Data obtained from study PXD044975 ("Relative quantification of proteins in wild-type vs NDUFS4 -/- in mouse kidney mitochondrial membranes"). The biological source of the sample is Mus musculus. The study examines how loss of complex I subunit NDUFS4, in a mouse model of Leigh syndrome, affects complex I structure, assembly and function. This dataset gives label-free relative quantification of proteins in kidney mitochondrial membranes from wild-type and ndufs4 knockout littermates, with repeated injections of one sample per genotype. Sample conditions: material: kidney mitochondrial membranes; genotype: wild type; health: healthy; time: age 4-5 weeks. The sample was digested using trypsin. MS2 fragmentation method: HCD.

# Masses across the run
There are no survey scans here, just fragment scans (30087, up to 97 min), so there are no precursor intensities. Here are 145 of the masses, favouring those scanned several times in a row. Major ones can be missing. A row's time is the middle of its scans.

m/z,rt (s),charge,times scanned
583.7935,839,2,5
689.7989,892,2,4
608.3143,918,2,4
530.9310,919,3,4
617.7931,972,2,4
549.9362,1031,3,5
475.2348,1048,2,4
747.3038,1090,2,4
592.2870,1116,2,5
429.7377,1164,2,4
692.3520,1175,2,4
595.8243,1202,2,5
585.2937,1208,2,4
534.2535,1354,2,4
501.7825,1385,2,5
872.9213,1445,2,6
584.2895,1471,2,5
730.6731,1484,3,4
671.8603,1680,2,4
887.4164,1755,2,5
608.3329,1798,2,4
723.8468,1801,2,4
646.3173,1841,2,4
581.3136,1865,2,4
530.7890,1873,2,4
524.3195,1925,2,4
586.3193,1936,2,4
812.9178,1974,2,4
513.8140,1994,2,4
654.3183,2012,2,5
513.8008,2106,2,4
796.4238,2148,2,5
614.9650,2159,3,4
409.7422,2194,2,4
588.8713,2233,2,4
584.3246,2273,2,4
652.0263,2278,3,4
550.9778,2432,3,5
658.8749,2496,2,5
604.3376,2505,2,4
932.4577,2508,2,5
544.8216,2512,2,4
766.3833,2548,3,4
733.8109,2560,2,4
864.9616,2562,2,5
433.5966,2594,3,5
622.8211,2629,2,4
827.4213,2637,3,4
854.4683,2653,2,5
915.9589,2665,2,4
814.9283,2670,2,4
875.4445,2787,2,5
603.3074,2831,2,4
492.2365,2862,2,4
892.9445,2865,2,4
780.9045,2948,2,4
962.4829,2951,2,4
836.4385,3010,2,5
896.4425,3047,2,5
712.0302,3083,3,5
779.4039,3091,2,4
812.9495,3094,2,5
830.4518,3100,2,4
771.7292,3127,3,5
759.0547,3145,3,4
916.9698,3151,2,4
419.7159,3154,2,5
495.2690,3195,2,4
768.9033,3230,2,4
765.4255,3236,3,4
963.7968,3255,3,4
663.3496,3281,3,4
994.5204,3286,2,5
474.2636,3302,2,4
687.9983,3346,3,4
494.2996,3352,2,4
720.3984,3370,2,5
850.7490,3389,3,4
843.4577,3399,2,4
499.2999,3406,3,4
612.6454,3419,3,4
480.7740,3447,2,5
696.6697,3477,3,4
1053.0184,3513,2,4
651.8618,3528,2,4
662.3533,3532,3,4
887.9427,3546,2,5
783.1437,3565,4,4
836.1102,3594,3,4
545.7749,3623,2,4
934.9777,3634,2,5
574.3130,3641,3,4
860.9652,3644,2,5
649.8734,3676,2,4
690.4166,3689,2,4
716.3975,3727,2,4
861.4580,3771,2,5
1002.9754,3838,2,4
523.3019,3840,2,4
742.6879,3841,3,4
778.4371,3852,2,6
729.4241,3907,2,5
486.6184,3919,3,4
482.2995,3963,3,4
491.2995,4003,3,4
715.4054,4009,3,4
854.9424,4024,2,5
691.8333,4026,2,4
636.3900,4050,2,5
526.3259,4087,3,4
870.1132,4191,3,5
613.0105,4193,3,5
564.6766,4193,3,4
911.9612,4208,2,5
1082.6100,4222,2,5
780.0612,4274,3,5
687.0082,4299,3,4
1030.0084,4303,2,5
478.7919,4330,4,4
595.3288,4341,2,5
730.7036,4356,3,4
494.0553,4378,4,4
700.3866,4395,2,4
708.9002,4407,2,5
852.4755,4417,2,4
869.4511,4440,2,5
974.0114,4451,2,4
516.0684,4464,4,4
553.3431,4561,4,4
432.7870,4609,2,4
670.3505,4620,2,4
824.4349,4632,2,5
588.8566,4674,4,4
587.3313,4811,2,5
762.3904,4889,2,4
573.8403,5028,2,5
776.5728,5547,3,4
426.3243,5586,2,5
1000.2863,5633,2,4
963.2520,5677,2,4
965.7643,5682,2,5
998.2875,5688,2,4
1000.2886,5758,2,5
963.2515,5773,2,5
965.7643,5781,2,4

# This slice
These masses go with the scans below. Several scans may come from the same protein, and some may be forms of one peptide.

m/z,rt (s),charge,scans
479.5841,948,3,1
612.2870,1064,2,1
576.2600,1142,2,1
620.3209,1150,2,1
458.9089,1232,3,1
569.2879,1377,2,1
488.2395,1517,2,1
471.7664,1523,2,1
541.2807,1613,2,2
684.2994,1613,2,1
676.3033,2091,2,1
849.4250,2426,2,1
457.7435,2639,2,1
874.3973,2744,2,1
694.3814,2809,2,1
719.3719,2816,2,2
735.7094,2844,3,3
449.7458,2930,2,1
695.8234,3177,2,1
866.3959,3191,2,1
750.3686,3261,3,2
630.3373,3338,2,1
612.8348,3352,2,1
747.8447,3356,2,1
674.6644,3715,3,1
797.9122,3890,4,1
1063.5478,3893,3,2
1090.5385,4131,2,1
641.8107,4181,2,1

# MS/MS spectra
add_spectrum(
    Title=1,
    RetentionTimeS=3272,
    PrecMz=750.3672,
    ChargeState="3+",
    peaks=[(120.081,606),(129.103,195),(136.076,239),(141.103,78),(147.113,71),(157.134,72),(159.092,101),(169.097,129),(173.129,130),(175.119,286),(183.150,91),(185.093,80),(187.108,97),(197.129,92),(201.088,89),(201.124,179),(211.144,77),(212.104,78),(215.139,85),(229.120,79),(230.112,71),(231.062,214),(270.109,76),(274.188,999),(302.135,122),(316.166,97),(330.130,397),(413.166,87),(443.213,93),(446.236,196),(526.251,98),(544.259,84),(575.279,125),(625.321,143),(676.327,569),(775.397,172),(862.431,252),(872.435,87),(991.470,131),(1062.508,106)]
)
Labelled peaks: 120.081 -> immonium F; 141.103 -> int PA-28; 169.097 -> int PA; 173.129 -> int TV-28; 175.119 -> y1; 187.108 -> int SV; 197.129 -> int IT-18; 201.088 -> int AE; 201.124 -> int TV; 212.104 -> int QT-18; 215.139 -> int IT; 230.112 -> int QT; 231.062 -> b2; 274.188 -> y2; 302.135 -> a3; 316.166 -> int PAF; 330.130 -> b3; 443.213 -> b4; 446.236 -> y4; 526.251 -> b5-18; 544.259 -> b5; 575.279 -> y5; 625.321 -> b6-18; 676.327 -> y6; 775.397 -> y7; 862.431 -> y8; 872.435 -> b8; 991.470 -> y9; 1062.508 -> y10
Possible peptides:
* N[Deamidated]DVITVQTPAFAESVTEGDVR 0.98
From: Dihydrolipoyllysine-residue succinyltransferase component of 2-oxoglutarate dehydrogenase complex, mitochondrial (Dlst, Q9D2G2)

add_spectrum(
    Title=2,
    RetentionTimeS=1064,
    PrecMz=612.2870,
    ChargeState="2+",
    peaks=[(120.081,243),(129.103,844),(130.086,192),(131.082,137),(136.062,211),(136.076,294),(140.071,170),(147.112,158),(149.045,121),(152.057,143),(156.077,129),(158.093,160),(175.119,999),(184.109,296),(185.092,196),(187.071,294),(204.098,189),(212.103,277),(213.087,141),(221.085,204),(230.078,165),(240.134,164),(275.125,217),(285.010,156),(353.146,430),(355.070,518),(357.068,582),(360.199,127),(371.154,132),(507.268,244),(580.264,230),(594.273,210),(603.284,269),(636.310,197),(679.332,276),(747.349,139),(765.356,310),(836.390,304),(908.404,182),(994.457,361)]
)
Labelled peaks: 120.081 -> immonium F; 158.093 -> y1-17; 175.119 -> y1; 212.103 -> b2-18; 213.087 -> b2-17; 360.199 -> y3; 371.154 -> b4-17; 507.268 -> y4; 603.284 -> parent-18^2; 636.310 -> y5; 747.349 -> y6-18; 765.356 -> y6; 836.390 -> y7; 994.457 -> y9
Possible peptides:
* QTGTAEEFANR 0.99
From: NADPH--cytochrome P450 reductase (Por, P37040)

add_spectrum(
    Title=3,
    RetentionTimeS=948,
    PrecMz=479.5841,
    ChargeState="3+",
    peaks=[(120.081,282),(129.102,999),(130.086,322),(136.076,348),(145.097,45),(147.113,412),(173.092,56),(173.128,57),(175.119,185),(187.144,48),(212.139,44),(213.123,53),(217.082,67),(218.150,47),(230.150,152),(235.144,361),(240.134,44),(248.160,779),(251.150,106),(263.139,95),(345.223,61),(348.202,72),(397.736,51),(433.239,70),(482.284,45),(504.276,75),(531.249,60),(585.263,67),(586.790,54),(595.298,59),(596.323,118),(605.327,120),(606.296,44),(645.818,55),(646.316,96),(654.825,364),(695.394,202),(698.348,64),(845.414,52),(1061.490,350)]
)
Labelled peaks: 120.081 -> immonium F; 129.102 -> y1-18; 130.086 -> y1-17; 147.113 -> y1; 173.092 -> y3-18^2; 217.082 -> int TD; 230.150 -> y2-18; 235.144 -> b4^2; 248.160 -> y2; 585.263 -> int PSRDE; 586.790 -> b10-17^2; 595.298 -> b10^2; 606.296 -> y10^2; 645.818 -> b11^2; 646.316 -> y11-17^2; 654.825 -> y11^2; 698.348 -> int PSRDEL
Possible peptides:
* KPSRDELFTDTK 0.90
From: Carnitine O-palmitoyltransferase 2, mitochondrial (Cpt2, P52825)

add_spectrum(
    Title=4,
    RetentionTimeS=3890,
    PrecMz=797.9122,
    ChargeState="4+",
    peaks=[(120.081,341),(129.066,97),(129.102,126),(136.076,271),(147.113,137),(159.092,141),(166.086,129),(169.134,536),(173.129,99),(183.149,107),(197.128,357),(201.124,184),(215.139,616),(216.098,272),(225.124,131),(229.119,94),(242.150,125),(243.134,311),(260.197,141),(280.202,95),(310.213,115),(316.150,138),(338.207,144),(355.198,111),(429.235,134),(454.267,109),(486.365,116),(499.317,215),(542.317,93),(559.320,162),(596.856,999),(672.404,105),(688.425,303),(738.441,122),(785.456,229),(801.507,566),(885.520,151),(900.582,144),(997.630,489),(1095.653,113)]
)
Labelled peaks: 120.081 -> immonium F; 129.102 -> y1-18; 136.076 -> immonium Y; 147.113 -> y1; 169.134 -> int PV-28; 173.129 -> int LS-28; 197.128 -> int PV; 201.124 -> int LS; 215.139 -> a2; 216.098 -> int SQ; 225.124 -> b2-18; 229.119 -> int VE; 242.150 -> int IQ; 243.134 -> b2; 260.197 -> y2; 310.213 -> int PVL; 316.150 -> int LSD; 338.207 -> b3-18; 429.235 -> int LSDL; 486.365 -> y4; 499.317 -> y9^2; 688.425 -> y6; 801.507 -> y7; 900.582 -> y8; 997.630 -> y9
Possible peptides:
* EILSQYDSTIQEHFVEGSQPVLSDLLLK 0.90
From: UDP-glucuronosyltransferase 3A2 (Ugt3a2, Q8JZZ0)

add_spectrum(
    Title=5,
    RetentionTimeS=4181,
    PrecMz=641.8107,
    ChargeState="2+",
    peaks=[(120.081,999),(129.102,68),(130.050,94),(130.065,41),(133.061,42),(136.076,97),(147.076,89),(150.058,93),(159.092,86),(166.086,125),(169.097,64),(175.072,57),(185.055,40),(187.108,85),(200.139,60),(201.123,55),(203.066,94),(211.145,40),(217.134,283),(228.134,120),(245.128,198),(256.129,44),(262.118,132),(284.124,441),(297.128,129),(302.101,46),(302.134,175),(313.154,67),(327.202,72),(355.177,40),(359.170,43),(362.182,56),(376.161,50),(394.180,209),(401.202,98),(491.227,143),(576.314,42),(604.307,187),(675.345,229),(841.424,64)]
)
Labelled peaks: 120.081 -> immonium F; 150.058 -> y1; 169.097 -> int SV-18; 175.072 -> a2; 185.055 -> b2-18; 187.108 -> int SV; 200.139 -> int LN-28; 203.066 -> b2; 217.134 -> int PF-28; 228.134 -> int LN; 245.128 -> int PF; 262.118 -> int NF; 284.124 -> b3-18; 297.128 -> y2; 302.134 -> b3; 327.202 -> int VLN; 359.170 -> int FNP; 376.161 -> int NFN; 394.180 -> y3; 401.202 -> b4
Possible peptides:
* DSVVLNFNPFM 0.99
From: Carnitine O-palmitoyltransferase 2, mitochondrial (Cpt2, P52825)

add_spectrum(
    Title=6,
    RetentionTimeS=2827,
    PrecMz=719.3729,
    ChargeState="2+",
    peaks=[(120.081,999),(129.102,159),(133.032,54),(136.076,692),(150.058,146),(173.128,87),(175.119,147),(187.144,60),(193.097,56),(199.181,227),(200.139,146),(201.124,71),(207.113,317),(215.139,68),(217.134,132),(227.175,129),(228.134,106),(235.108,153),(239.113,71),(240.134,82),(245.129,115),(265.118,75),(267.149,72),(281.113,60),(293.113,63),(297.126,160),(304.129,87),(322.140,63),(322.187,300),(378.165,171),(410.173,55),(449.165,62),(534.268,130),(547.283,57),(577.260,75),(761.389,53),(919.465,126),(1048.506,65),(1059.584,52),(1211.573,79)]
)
Labelled peaks: 120.081 -> immonium F; 136.076 -> immonium Y; 175.119 -> y1; 199.181 -> a2; 200.139 -> int NI-28; 227.175 -> b2; 228.134 -> int NI; 265.118 -> int YE-28; 293.113 -> int YE; 322.187 -> y2; 534.268 -> y4; 761.389 -> y6; 919.465 -> y8; 1048.506 -> y9; 1211.573 -> y10
Possible peptides:
* LLYESANIPDFR 0.99
From: UDP-glucuronosyltransferase 3A2 (Ugt3a2, Q8JZZ0)

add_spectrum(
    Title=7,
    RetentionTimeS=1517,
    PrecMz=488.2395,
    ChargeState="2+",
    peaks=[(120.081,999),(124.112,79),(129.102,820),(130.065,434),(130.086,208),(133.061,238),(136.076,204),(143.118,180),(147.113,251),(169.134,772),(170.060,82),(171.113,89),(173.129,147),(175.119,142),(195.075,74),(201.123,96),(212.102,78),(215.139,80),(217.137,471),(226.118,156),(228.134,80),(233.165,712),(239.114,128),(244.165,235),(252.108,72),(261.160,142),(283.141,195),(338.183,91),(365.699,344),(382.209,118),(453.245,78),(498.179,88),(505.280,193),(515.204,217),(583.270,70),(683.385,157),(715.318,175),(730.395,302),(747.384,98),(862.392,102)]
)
Labelled peaks: 120.081 -> immonium F; 133.061 -> y1; 233.165 -> a2; 252.108 -> int HGG; 261.160 -> b2; 338.183 -> int VTH; 498.179 -> y5-17; 515.204 -> y5; 715.318 -> y7; 862.392 -> y8
Possible peptides:
* LFVTHGGMN 0.70
From: UDP-glucuronosyltransferase 3A2 (Ugt3a2, Q8JZZ0) (or a close relative), if the peptide is right

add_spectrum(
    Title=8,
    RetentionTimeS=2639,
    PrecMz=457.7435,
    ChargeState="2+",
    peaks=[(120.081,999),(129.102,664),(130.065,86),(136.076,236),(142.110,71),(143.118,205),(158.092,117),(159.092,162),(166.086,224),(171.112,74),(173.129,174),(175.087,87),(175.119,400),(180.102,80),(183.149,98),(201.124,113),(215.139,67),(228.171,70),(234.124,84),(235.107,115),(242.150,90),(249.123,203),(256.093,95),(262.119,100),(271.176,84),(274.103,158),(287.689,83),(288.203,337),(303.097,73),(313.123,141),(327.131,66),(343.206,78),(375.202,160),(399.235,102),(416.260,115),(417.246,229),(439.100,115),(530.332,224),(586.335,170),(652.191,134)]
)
Labelled peaks: 120.081 -> immonium F; 166.086 -> y1; 228.171 -> b2; 249.123 -> y2-64; 313.123 -> y2; 375.202 -> b6^2
Possible peptides:
* VKNFLM[Oxidation]F 0.30
From: UDP-glucuronosyltransferase 3A2 (Ugt3a2, Q8JZZ0), if the peptide is right

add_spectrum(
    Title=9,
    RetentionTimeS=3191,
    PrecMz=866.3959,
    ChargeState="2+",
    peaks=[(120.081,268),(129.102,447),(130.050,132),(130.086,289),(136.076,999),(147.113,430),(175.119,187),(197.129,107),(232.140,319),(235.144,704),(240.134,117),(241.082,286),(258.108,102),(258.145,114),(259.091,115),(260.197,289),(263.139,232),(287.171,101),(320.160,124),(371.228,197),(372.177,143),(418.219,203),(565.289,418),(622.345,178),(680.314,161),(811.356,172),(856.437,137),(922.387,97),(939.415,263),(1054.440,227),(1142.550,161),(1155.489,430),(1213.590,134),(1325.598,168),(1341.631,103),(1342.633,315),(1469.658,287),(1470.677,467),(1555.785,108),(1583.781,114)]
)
Labelled peaks: 120.081 -> immonium F; 136.076 -> immonium Y; 175.119 -> y1; 232.140 -> y2; 235.144 -> a2; 240.134 -> int SGL-18; 258.145 -> int SGL; 263.139 -> b2; 320.160 -> b3; 418.219 -> y3; 565.289 -> y4; 680.314 -> y5; 811.356 -> y6; 922.387 -> y7-17; 939.415 -> y7; 1054.440 -> y8; 1155.489 -> y9; 1325.598 -> y11; 1469.658 -> y13
Possible peptides:
* VYGSGLTDQMDFWGR 0.99
From: UDP-glucuronosyltransferase 3A2 (Ugt3a2, Q8JZZ0) (or a close relative)

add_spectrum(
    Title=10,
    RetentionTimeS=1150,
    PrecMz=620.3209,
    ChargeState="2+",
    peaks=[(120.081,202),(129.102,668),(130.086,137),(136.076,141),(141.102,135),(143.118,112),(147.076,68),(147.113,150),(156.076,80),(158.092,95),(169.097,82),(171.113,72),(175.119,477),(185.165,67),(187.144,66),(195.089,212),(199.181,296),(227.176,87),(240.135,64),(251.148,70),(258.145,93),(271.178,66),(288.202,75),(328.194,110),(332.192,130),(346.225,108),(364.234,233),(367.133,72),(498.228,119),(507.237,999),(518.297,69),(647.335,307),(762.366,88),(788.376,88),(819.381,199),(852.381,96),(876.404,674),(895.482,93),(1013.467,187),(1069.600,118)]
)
Labelled peaks: 158.092 -> y1-17; 175.119 -> y1; 195.089 -> int HG; 199.181 -> a2; 227.176 -> b2; 251.148 -> int IH; 271.178 -> y2-17; 288.202 -> y2; 346.225 -> b3-18; 364.234 -> b3; 367.133 -> int HGGN[Deamidated]; 498.228 -> y9-18^2; 507.237 -> y9^2; 518.297 -> y4; 647.335 -> y5; 762.366 -> y6; 819.381 -> y7; 876.404 -> y8; 1013.467 -> y9
Possible peptides:
* LIHGGN[Deamidated]EETLR 0.99
From: Carnitine O-palmitoyltransferase 2, mitochondrial (Cpt2, P52825)

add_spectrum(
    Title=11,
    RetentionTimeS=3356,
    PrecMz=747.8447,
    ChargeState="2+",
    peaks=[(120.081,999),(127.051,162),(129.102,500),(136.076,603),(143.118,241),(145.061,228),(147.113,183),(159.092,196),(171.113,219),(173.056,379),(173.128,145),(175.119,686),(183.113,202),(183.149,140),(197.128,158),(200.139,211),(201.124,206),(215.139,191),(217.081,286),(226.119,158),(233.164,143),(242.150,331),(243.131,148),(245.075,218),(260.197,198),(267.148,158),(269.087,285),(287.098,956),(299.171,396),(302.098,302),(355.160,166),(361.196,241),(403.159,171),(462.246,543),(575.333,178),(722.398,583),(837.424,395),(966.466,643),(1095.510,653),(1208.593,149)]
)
Labelled peaks: 120.081 -> immonium F; 145.061 -> a2; 159.092 -> immonium W; 173.056 -> b2; 175.119 -> y1; 197.128 -> int IT-18; 215.139 -> int IT; 217.081 -> int ED-28; 245.075 -> int ED; 269.087 -> b3-18; 287.098 -> b3; 361.196 -> y2; 462.246 -> y3; 575.333 -> y4; 722.398 -> y5; 837.424 -> y6; 966.466 -> y7; 1095.510 -> y8; 1208.593 -> y9
Possible peptides:
* DGNLEEDFITWR 0.99
From: NADPH--cytochrome P450 reductase (Por, P37040)

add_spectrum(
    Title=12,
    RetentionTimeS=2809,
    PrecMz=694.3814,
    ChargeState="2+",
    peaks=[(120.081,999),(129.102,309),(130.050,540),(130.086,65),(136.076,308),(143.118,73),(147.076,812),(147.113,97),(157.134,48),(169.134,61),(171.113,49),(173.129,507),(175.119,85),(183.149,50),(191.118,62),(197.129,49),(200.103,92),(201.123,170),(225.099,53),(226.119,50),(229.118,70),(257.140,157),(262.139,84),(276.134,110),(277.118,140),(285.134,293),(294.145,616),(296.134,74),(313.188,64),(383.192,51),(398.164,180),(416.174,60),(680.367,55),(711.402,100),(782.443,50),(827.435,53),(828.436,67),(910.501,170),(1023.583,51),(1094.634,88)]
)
Labelled peaks: 120.081 -> immonium F; 130.050 -> y1-17; 143.118 -> int AV-28; 147.076 -> y1; 171.113 -> int AV; 173.129 -> int LS-28; 200.103 -> int AQ; 201.123 -> int LS; 276.134 -> y2-18; 277.118 -> y2-17; 294.145 -> y2; 313.188 -> int AQL; 383.192 -> int PDAV; 711.402 -> b7; 782.443 -> b8; 910.501 -> b9; 1023.583 -> b10
Possible peptides:
* KLSPDAVAQLAFQ 0.99
From: Carnitine O-palmitoyltransferase 2, mitochondrial (Cpt2, P52825)

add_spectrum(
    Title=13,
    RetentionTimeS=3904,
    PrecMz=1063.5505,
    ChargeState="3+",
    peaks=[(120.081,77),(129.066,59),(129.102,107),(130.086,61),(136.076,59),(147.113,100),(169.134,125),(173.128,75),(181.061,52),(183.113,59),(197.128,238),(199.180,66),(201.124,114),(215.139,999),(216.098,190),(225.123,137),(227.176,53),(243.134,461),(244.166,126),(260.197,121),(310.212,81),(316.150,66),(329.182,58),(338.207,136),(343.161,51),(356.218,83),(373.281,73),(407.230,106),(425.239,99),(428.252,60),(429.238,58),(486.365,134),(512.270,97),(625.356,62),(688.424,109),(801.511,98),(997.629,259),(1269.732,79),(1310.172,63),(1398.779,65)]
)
The same neutral mass as scan 4, in a different charge state and at about the same time. Shared peaks include that scan's b2, y1, y2, y4, y6, y7 and y9.
Labelled peaks: 120.081 -> immonium F; 129.102 -> y1-18; 130.086 -> y1-17; 136.076 -> immonium Y; 147.113 -> y1; 169.134 -> int PV-28; 173.128 -> int LS-28; 183.113 -> int LS-18; 197.128 -> int PV; 199.180 -> int IL-28; 201.124 -> int LS; 215.139 -> a2; 216.098 -> int SQ; 225.123 -> b2-18; 227.176 -> int IL; 243.134 -> b2; 260.197 -> y2; 310.212 -> int PVL; 316.150 -> int LSD; 329.182 -> int LSQ; 338.207 -> b3-18; 356.218 -> b3; 373.281 -> y3; 425.239 -> b4-18; 486.365 -> y4; 512.270 -> int PVLSD; 625.356 -> int PVLSDL; 688.424 -> y6; 801.511 -> y7; 997.629 -> y9; 1269.732 -> y12; 1398.779 -> y13
Possible peptides:
* EILSQYDSTIQEHFVEGSQPVLSDLLLK 0.90
From: UDP-glucuronosyltransferase 3A2 (Ugt3a2, Q8JZZ0)

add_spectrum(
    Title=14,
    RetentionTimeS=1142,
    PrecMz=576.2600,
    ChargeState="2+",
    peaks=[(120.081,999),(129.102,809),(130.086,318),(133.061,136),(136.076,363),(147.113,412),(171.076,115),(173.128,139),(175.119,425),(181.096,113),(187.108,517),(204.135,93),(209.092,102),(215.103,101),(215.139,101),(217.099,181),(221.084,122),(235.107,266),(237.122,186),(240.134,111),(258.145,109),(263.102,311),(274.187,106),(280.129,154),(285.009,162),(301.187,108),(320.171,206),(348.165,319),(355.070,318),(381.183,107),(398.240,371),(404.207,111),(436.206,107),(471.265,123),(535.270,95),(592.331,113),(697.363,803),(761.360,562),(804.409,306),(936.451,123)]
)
Labelled peaks: 120.081 -> immonium F; 175.119 -> y1; 235.107 -> a2; 263.102 -> b2; 274.187 -> y2; 381.183 -> y6^2; 436.206 -> y7-18^2; 471.265 -> y4-64; 535.270 -> y4; 697.363 -> y6-64; 761.360 -> y6
Possible peptides:
* FDQPENM[Oxidation]VR 0.99
From: UDP-glucuronosyltransferase 3A2 (Ugt3a2, Q8JZZ0)

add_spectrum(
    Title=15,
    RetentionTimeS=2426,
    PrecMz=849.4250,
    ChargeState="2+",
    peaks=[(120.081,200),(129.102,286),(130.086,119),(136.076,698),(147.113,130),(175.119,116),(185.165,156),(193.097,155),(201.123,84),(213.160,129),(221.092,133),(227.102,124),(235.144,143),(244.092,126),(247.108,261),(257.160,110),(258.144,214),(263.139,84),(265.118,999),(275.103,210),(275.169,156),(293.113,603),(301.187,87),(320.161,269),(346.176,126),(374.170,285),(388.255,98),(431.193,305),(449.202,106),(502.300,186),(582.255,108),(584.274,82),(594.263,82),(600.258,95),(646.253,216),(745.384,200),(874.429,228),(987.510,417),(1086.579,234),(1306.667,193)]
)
Labelled peaks: 129.102 -> y1-18; 130.086 -> y1-17; 136.076 -> immonium Y; 147.113 -> y1; 185.165 -> int VL-28; 193.097 -> int GY-28; 213.160 -> int VL; 221.092 -> int GY; 235.144 -> int YV-28; 244.092 -> int EN; 257.160 -> y2-18; 258.144 -> y2-17; 263.139 -> int YV; 265.118 -> a2; 275.103 -> b2-18; 275.169 -> y2; 293.113 -> b2; 320.161 -> int YVG; 374.170 -> b3-18; 388.255 -> y3; 431.193 -> b4-18; 449.202 -> b4; 502.300 -> y4; 745.384 -> y6; 874.429 -> y7; 987.510 -> y8; 1086.579 -> y9; 1306.667 -> y11
Possible peptides:
* EYVGYVLENENIQK 0.99
From: Beta-1,3-galactosyl-O-glycosyl-glycoprotein beta-1,6-N-acetylglucosaminyltransferase (Gcnt1, Q09324)

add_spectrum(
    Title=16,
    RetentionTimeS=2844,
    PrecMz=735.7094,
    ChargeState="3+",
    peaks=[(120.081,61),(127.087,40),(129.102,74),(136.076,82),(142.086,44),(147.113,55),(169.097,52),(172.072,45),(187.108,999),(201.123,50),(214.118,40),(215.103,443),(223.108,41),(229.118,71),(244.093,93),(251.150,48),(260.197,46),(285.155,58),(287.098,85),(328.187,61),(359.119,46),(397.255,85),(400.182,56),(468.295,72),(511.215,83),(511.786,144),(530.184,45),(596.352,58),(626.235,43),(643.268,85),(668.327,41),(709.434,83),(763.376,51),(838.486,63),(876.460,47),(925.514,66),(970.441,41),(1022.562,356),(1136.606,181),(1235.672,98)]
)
Labelled peaks: 129.102 -> y1-18; 147.113 -> y1; 172.072 -> int GN; 187.108 -> a2; 201.123 -> int LD-28; 214.118 -> int VN; 215.103 -> b2; 229.118 -> int LD; 244.093 -> int DQ; 251.150 -> int HL; 260.197 -> y2; 285.155 -> int GNI; 287.098 -> int DGN; 328.187 -> b3; 359.119 -> int DQD; 397.255 -> y3; 400.182 -> int DGNI; 468.295 -> y4; 511.786 -> y9^2; 596.352 -> y5; 709.434 -> y6; 838.486 -> y7; 925.514 -> y8; 970.441 -> b9; 1022.562 -> y9; 1136.606 -> y10; 1235.672 -> y11
Possible peptides:
* DVLDQDGNIVNPSEIQAHLK 0.99
From: Carnitine O-palmitoyltransferase 2, mitochondrial (Cpt2, P52825)

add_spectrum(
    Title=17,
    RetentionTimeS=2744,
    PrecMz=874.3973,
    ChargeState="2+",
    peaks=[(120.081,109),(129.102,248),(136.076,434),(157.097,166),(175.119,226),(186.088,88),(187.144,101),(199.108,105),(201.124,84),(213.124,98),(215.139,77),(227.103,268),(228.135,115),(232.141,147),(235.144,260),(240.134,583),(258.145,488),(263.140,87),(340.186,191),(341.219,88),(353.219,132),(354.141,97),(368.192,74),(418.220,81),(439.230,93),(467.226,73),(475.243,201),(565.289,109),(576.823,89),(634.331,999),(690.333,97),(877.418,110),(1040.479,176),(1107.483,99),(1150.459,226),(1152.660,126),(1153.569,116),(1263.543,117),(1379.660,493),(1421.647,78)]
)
Against scan 9, the neutral mass is about 16.00 Da heavier. Recurring here: that scan's b2, y1, y2, y3 and y4.
Labelled peaks: 120.081 -> immonium F; 136.076 -> immonium Y; 175.119 -> y1; 232.141 -> y2; 235.144 -> a2; 263.140 -> b2; 418.220 -> y3; 565.289 -> y4; 1107.483 -> y9-64; 1421.647 -> y13-64
Possible peptides:
* VYGSGLTDQM[Oxidation]DFWGR 0.55
From: UDP-glucuronosyltransferase 3A2 (Ugt3a2, Q8JZZ0) (or a close relative), if the peptide is right

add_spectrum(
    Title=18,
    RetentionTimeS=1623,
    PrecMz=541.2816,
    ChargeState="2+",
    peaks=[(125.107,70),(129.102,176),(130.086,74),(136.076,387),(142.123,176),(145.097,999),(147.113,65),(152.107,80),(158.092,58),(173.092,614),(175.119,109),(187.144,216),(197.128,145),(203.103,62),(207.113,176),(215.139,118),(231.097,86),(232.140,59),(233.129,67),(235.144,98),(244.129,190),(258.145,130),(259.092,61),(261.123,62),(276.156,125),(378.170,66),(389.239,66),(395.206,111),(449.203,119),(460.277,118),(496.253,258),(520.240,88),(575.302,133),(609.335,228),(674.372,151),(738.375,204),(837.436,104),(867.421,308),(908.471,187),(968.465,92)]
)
Labelled peaks: 136.076 -> immonium Y; 158.092 -> y1-17; 175.119 -> y1; 187.144 -> a2; 197.128 -> b2-18; 215.139 -> b2; 232.140 -> y2; 395.206 -> y3; 496.253 -> y4; 609.335 -> y5; 738.375 -> y6; 867.421 -> y7; 968.465 -> y8
Possible peptides:
* LTEEITYGR 0.99
From: UDP-glucuronosyltransferase 3A2 (Ugt3a2, Q8JZZ0)

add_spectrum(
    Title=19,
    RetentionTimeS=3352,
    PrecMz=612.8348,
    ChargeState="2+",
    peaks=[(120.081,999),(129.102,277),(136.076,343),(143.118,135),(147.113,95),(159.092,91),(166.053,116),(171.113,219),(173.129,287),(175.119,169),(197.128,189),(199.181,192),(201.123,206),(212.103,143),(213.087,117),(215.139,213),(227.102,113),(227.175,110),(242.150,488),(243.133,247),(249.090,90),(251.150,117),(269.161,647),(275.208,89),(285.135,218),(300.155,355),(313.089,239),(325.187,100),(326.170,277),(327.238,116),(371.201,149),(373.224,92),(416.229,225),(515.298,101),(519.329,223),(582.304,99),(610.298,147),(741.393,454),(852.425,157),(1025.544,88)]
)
Labelled peaks: 120.081 -> immonium F; 242.150 -> b3; 251.150 -> y2-18; 269.161 -> y2; 326.170 -> int PEV; 371.201 -> y6^2; 416.229 -> y3; 515.298 -> y4; 610.298 -> int PEVFH; 741.393 -> y6; 852.425 -> y7-18
Possible peptides:
* AGLLEPEVFHL 0.99
From: Carnitine O-palmitoyltransferase 2, mitochondrial (Cpt2, P52825)

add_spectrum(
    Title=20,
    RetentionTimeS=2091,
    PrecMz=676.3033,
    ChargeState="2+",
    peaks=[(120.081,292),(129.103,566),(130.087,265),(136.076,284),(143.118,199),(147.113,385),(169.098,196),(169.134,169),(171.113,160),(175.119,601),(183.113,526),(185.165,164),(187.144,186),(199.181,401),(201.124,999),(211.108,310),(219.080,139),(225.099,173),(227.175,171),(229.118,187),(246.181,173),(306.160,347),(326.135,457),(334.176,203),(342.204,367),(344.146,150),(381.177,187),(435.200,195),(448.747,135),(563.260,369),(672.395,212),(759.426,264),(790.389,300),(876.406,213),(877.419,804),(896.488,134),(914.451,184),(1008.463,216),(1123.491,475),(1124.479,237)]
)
Labelled peaks: 175.119 -> y1; 201.124 -> a2; 211.108 -> b2-18; 219.080 -> int MS; 229.118 -> b2; 306.160 -> y2; 326.135 -> b3-18; 344.146 -> b3; 435.200 -> y3; 563.260 -> y4; 790.389 -> y6; 877.419 -> y7; 1008.463 -> y8; 1123.491 -> y9
Possible peptides:
* EVDMSNIQEMR 0.99
From: Dihydrolipoyllysine-residue succinyltransferase component of 2-oxoglutarate dehydrogenase complex, mitochondrial (Dlst, Q9D2G2)

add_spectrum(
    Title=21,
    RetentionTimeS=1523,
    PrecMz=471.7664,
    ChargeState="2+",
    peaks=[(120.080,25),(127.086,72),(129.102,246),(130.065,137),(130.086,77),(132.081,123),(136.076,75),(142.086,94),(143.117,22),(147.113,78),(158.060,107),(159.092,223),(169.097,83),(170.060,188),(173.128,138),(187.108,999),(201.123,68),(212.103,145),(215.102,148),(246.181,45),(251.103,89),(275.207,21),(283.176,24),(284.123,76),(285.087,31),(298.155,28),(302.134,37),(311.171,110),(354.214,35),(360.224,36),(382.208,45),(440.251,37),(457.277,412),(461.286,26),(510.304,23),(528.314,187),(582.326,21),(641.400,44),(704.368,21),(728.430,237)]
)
Labelled peaks: 129.102 -> y1-18; 130.086 -> y1-17; 147.113 -> y1; 169.097 -> int AP; 173.128 -> int SL-28; 187.108 -> a2; 201.123 -> int SL; 212.103 -> int PN; 215.102 -> b2; 246.181 -> y2; 284.123 -> b3-18; 302.134 -> b3; 311.171 -> int PNV; 360.224 -> y3; 382.208 -> int APNV; 440.251 -> y4-17; 457.277 -> y4; 528.314 -> y5; 641.400 -> y6; 728.430 -> y7
Possible peptides:
* DVSLAPNVK 0.99
From: UDP-glucuronosyltransferase 3A2 (Ugt3a2, Q8JZZ0) (or a close relative)

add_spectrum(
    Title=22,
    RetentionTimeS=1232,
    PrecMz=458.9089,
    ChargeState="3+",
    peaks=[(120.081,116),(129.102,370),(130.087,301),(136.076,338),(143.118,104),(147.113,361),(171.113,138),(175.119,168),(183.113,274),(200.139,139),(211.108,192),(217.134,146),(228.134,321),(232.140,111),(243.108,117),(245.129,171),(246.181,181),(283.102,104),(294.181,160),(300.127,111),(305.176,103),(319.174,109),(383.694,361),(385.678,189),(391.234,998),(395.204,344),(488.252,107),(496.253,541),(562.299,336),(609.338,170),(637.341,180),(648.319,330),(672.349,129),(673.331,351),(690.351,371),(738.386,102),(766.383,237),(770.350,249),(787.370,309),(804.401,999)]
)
Compared with scan 18, this peptide measures about 293.16 Da heavier. Recurring here: scan 18's y1, y2, y3, y4, y5 and y6.
Labelled peaks: 136.076 -> immonium Y; 175.119 -> y1; 232.140 -> y2; 305.176 -> y5^2; 319.174 -> b5^2; 383.694 -> b6^2; 395.204 -> y3; 496.253 -> y4; 609.338 -> y5; 637.341 -> b5; 738.386 -> y6; 766.383 -> b6
Possible peptides:
* HRLTEEITYGR 0.99
From: UDP-glucuronosyltransferase 3A2 (Ugt3a2, Q8JZZ0)

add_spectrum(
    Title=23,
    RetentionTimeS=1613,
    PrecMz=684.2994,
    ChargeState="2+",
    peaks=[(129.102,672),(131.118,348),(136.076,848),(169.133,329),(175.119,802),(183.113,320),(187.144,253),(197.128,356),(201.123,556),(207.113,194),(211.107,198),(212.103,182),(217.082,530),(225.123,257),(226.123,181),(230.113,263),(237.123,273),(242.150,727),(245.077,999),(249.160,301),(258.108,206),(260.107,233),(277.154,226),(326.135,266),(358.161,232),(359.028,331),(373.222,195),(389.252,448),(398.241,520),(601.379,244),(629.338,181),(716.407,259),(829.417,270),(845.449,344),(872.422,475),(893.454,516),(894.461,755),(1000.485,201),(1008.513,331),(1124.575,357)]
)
Labelled peaks: 175.119 -> y1; 201.123 -> a2; 211.107 -> b2-18; 326.135 -> b3-18
Possible peptides:
* EVDM[Oxidation]SNIQEMR 0.30
* EVDMSNIQEM[Oxidation]R 0.10
Same sequence; the site is what is uncertain.
From: Dihydrolipoyllysine-residue succinyltransferase component of 2-oxoglutarate dehydrogenase complex, mitochondrial (Dlst, Q9D2G2), if the peptide is right

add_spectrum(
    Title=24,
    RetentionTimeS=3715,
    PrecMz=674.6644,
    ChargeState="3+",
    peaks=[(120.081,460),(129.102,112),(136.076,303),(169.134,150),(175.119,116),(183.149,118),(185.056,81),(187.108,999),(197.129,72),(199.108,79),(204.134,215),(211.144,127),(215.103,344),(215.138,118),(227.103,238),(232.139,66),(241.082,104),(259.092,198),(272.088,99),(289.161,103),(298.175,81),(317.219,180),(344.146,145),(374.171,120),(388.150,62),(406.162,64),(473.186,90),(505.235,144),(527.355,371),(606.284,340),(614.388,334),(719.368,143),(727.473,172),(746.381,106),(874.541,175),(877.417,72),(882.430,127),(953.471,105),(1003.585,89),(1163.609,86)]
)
Labelled peaks: 120.081 -> immonium F; 136.076 -> immonium Y; 175.119 -> y1; 185.056 -> b2-18; 272.088 -> b3-18; 289.161 -> y2; 374.171 -> int PEF; 505.235 -> y4; 606.284 -> y5; 719.368 -> y6; 882.430 -> y7; 953.471 -> y8; 1163.609 -> y10
Possible peptides:
* DSSPVPEFPLAYLTSENR 0.90
From: Carnitine O-palmitoyltransferase 2, mitochondrial (Cpt2, P52825)

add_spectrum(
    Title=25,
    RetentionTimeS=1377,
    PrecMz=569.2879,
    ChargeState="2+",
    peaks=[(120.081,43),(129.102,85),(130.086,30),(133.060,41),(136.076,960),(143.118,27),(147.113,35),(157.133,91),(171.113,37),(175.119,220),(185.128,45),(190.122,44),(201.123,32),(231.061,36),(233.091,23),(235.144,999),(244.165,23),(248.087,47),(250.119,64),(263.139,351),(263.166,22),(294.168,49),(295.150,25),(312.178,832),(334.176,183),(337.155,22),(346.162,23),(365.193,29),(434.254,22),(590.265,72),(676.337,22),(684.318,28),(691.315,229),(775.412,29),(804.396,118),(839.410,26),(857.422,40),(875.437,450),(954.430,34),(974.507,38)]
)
Labelled peaks: 136.076 -> immonium Y; 143.118 -> int VA-28; 157.133 -> int AL-28; 171.113 -> int VA; 175.119 -> y1; 185.128 -> int AL; 235.144 -> a2; 263.139 -> b2; 294.168 -> y2-18; 295.150 -> y2-17; 312.178 -> y2; 334.176 -> b3; 337.155 -> y5-18^2; 346.162 -> y5^2; 590.265 -> y4; 691.315 -> y5; 804.396 -> y6; 857.422 -> y7-18; 875.437 -> y7; 974.507 -> y8
Possible peptides:
* YVALTYDHR 0.99
From: Dihydrolipoyllysine-residue succinyltransferase component of 2-oxoglutarate dehydrogenase complex, mitochondrial (Dlst, Q9D2G2)

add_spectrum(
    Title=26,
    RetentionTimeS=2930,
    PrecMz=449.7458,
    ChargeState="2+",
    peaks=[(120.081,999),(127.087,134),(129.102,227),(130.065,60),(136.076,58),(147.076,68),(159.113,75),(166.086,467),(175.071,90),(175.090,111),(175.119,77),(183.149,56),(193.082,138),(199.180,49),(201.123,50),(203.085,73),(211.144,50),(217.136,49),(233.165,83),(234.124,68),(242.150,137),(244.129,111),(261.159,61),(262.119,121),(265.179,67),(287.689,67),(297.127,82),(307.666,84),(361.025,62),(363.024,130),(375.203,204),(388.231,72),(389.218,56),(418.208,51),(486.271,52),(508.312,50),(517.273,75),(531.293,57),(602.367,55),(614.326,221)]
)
Labelled peaks: no ion series assigned
Possible peptides: unassigned

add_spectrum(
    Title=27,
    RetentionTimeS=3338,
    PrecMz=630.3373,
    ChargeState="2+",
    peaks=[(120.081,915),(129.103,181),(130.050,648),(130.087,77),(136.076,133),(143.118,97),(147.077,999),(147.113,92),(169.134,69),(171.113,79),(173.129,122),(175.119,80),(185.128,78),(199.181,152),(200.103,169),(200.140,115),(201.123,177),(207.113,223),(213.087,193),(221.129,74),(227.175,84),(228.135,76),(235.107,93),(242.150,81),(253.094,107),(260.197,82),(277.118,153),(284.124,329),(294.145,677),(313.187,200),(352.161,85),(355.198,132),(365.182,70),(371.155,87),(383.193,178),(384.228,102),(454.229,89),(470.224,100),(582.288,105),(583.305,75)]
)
Against scan 12, the neutral mass is about 128.09 Da lighter. The peaks in common include that scan's y1 and y2. Shifted by that mass: scan 12's b7 to 583.305 (b6 here).
Labelled peaks: 120.081 -> immonium F; 130.050 -> y1-17; 143.118 -> int AV-28; 147.077 -> y1; 171.113 -> int AV; 173.129 -> a2; 185.128 -> int LA; 200.103 -> int AQ; 201.123 -> b2; 213.087 -> int PD; 242.150 -> int QL; 277.118 -> y2-17; 284.124 -> int PDA; 294.145 -> y2; 313.187 -> int AQL; 365.182 -> y3; 371.155 -> int SPDA; 383.193 -> int PDAV; 454.229 -> int PDAVA; 582.288 -> int PDAVAQ; 583.305 -> b6
Possible peptides:
* LSPDAVAQLAFQ 0.70
From: Carnitine O-palmitoyltransferase 2, mitochondrial (Cpt2, P52825), if the peptide is right

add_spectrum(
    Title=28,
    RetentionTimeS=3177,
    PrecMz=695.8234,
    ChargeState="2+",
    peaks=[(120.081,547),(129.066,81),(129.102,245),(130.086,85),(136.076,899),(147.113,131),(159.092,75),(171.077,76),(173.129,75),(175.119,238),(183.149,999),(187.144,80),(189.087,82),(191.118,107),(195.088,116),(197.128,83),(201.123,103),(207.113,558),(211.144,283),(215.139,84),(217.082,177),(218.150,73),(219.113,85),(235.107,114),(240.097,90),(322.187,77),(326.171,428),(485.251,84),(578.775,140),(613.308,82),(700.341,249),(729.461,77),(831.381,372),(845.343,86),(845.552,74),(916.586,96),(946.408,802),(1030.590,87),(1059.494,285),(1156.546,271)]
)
Labelled peaks: 120.081 -> immonium F; 136.076 -> immonium Y; 175.119 -> y1; 183.149 -> int PL-28; 207.113 -> a2; 211.144 -> int PL; 235.107 -> b2; 322.187 -> y2; 326.171 -> int PLD; 485.251 -> y3; 578.775 -> y9^2; 613.308 -> y4; 700.341 -> y5; 831.381 -> y6; 946.408 -> y7; 1059.494 -> y8; 1156.546 -> y9
Possible peptides:
* AYPLDMSQYFR 0.99
From: Carnitine O-palmitoyltransferase 2, mitochondrial (Cpt2, P52825)

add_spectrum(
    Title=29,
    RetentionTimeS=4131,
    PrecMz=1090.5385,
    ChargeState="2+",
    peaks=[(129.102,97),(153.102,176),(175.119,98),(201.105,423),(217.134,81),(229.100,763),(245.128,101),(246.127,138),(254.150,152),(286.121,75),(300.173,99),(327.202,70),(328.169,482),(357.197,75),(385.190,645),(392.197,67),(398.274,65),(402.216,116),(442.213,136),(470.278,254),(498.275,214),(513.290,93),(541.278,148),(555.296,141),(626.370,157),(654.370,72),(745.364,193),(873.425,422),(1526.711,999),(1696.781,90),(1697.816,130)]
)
Labelled peaks: 129.102 -> a2; 175.119 -> y1; 201.105 -> int PM-28; 217.134 -> int PF-28; 229.100 -> int PM; 245.128 -> int PF; 254.150 -> b3; 328.169 -> int VPM; 357.197 -> a4; 385.190 -> b4; 392.197 -> int PFF; 442.213 -> int FFF; 498.275 -> int PMVGI; 541.278 -> b6; 626.370 -> a7; 654.370 -> b7; 745.364 -> y6; 873.425 -> y7; 1526.711 -> y12
Possible peptides:
* GVPMVGIPFFFDQPENMVR 0.90
From: UDP-glucuronosyltransferase 3A2 (Ugt3a2, Q8JZZ0)

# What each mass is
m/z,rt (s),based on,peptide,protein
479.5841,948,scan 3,KPSRDELFTDTK,Cpt2
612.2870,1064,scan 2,QTGTAEEFANR,Por
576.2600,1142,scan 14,FDQPENM[Oxidation]VR,Ugt3a2
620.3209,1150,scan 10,LIHGGN[Deamidated]EETLR,Cpt2
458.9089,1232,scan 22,HRLTEEITYGR,Ugt3a2
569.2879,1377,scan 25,YVALTYDHR,Dlst
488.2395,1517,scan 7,LFVTHGGMN (uncertain),"Ugt3a2 (or a close relative), if the peptide is right"
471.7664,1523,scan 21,DVSLAPNVK,Ugt3a2 (or a close relative)
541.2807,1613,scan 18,LTEEITYGR,Ugt3a2
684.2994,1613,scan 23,EVDM[Oxidation]SNIQEMR (only a guess),"Dlst, if the peptide is right"
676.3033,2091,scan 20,EVDMSNIQEMR,Dlst
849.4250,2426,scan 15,EYVGYVLENENIQK,Gcnt1
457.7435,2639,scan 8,VKNFLM[Oxidation]F (only a guess),"Ugt3a2, if the peptide is right"
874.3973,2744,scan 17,VYGSGLTDQM[Oxidation]DFWGR (uncertain),"Ugt3a2 (or a close relative), if the peptide is right"
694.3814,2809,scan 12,KLSPDAVAQLAFQ,Cpt2
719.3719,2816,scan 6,LLYESANIPDFR,Ugt3a2
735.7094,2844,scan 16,DVLDQDGNIVNPSEIQAHLK,Cpt2
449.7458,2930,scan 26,unlabelled,-
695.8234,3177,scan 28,AYPLDMSQYFR,Cpt2
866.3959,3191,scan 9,VYGSGLTDQMDFWGR,Ugt3a2 (or a close relative)
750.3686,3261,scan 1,N[Deamidated]DVITVQTPAFAESVTEGDVR,Dlst
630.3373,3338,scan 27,LSPDAVAQLAFQ (uncertain),"Cpt2, if the peptide is right"
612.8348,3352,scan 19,AGLLEPEVFHL,Cpt2
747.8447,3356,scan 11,DGNLEEDFITWR,Por
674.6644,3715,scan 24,DSSPVPEFPLAYLTSENR,Cpt2
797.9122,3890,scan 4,EILSQYDSTIQEHFVEGSQPVLSDLLLK,Ugt3a2
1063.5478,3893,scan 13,EILSQYDSTIQEHFVEGSQPVLSDLLLK,Ugt3a2
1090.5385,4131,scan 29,GVPMVGIPFFFDQPENMVR,Ugt3a2
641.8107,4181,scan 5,DSVVLNFNPFM,Cpt2

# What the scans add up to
- Scans 1, 20 and 25: 3 peptides of Dihydrolipoyllysine-residue succinyltransferase component of 2-oxoglutarate dehydrogenase complex, mitochondrial (Dlst, Q9D2G2). These scans cover residues 69-89, 254-264 and 418-426 of its 454 residues. Scan 23 may belong here too.
- Scans 2 and 11: 2 peptides of NADPH--cytochrome P450 reductase (Por, P37040). These scans cover residues 87-97 and 209-220 of its 678 residues.
- Scans 3, 5, 10, 12, 16, 19, 24 and 28: 8 peptides of Carnitine O-palmitoyltransferase 2, mitochondrial (Cpt2, P52825). These scans cover residues 125-135, 168-178, 209-219, 228-239, 255-274, 279-296, 306-316 and 460-472 of its 658 residues. Scan 27 may belong here too.
- Scans 4, 6, 9, 13, 14, 18, 21, 22 and 29: 8 peptides of UDP-glucuronosyltransferase 3A2 (Ugt3a2, Q8JZZ0). These scans cover residues 56-67, 93-103, 186-200, 216-243, 339-347 and 382-400 of its 523 residues. 2 of the peptides could also come from a close relative. Scans 7, 8 and 17 may belong here too.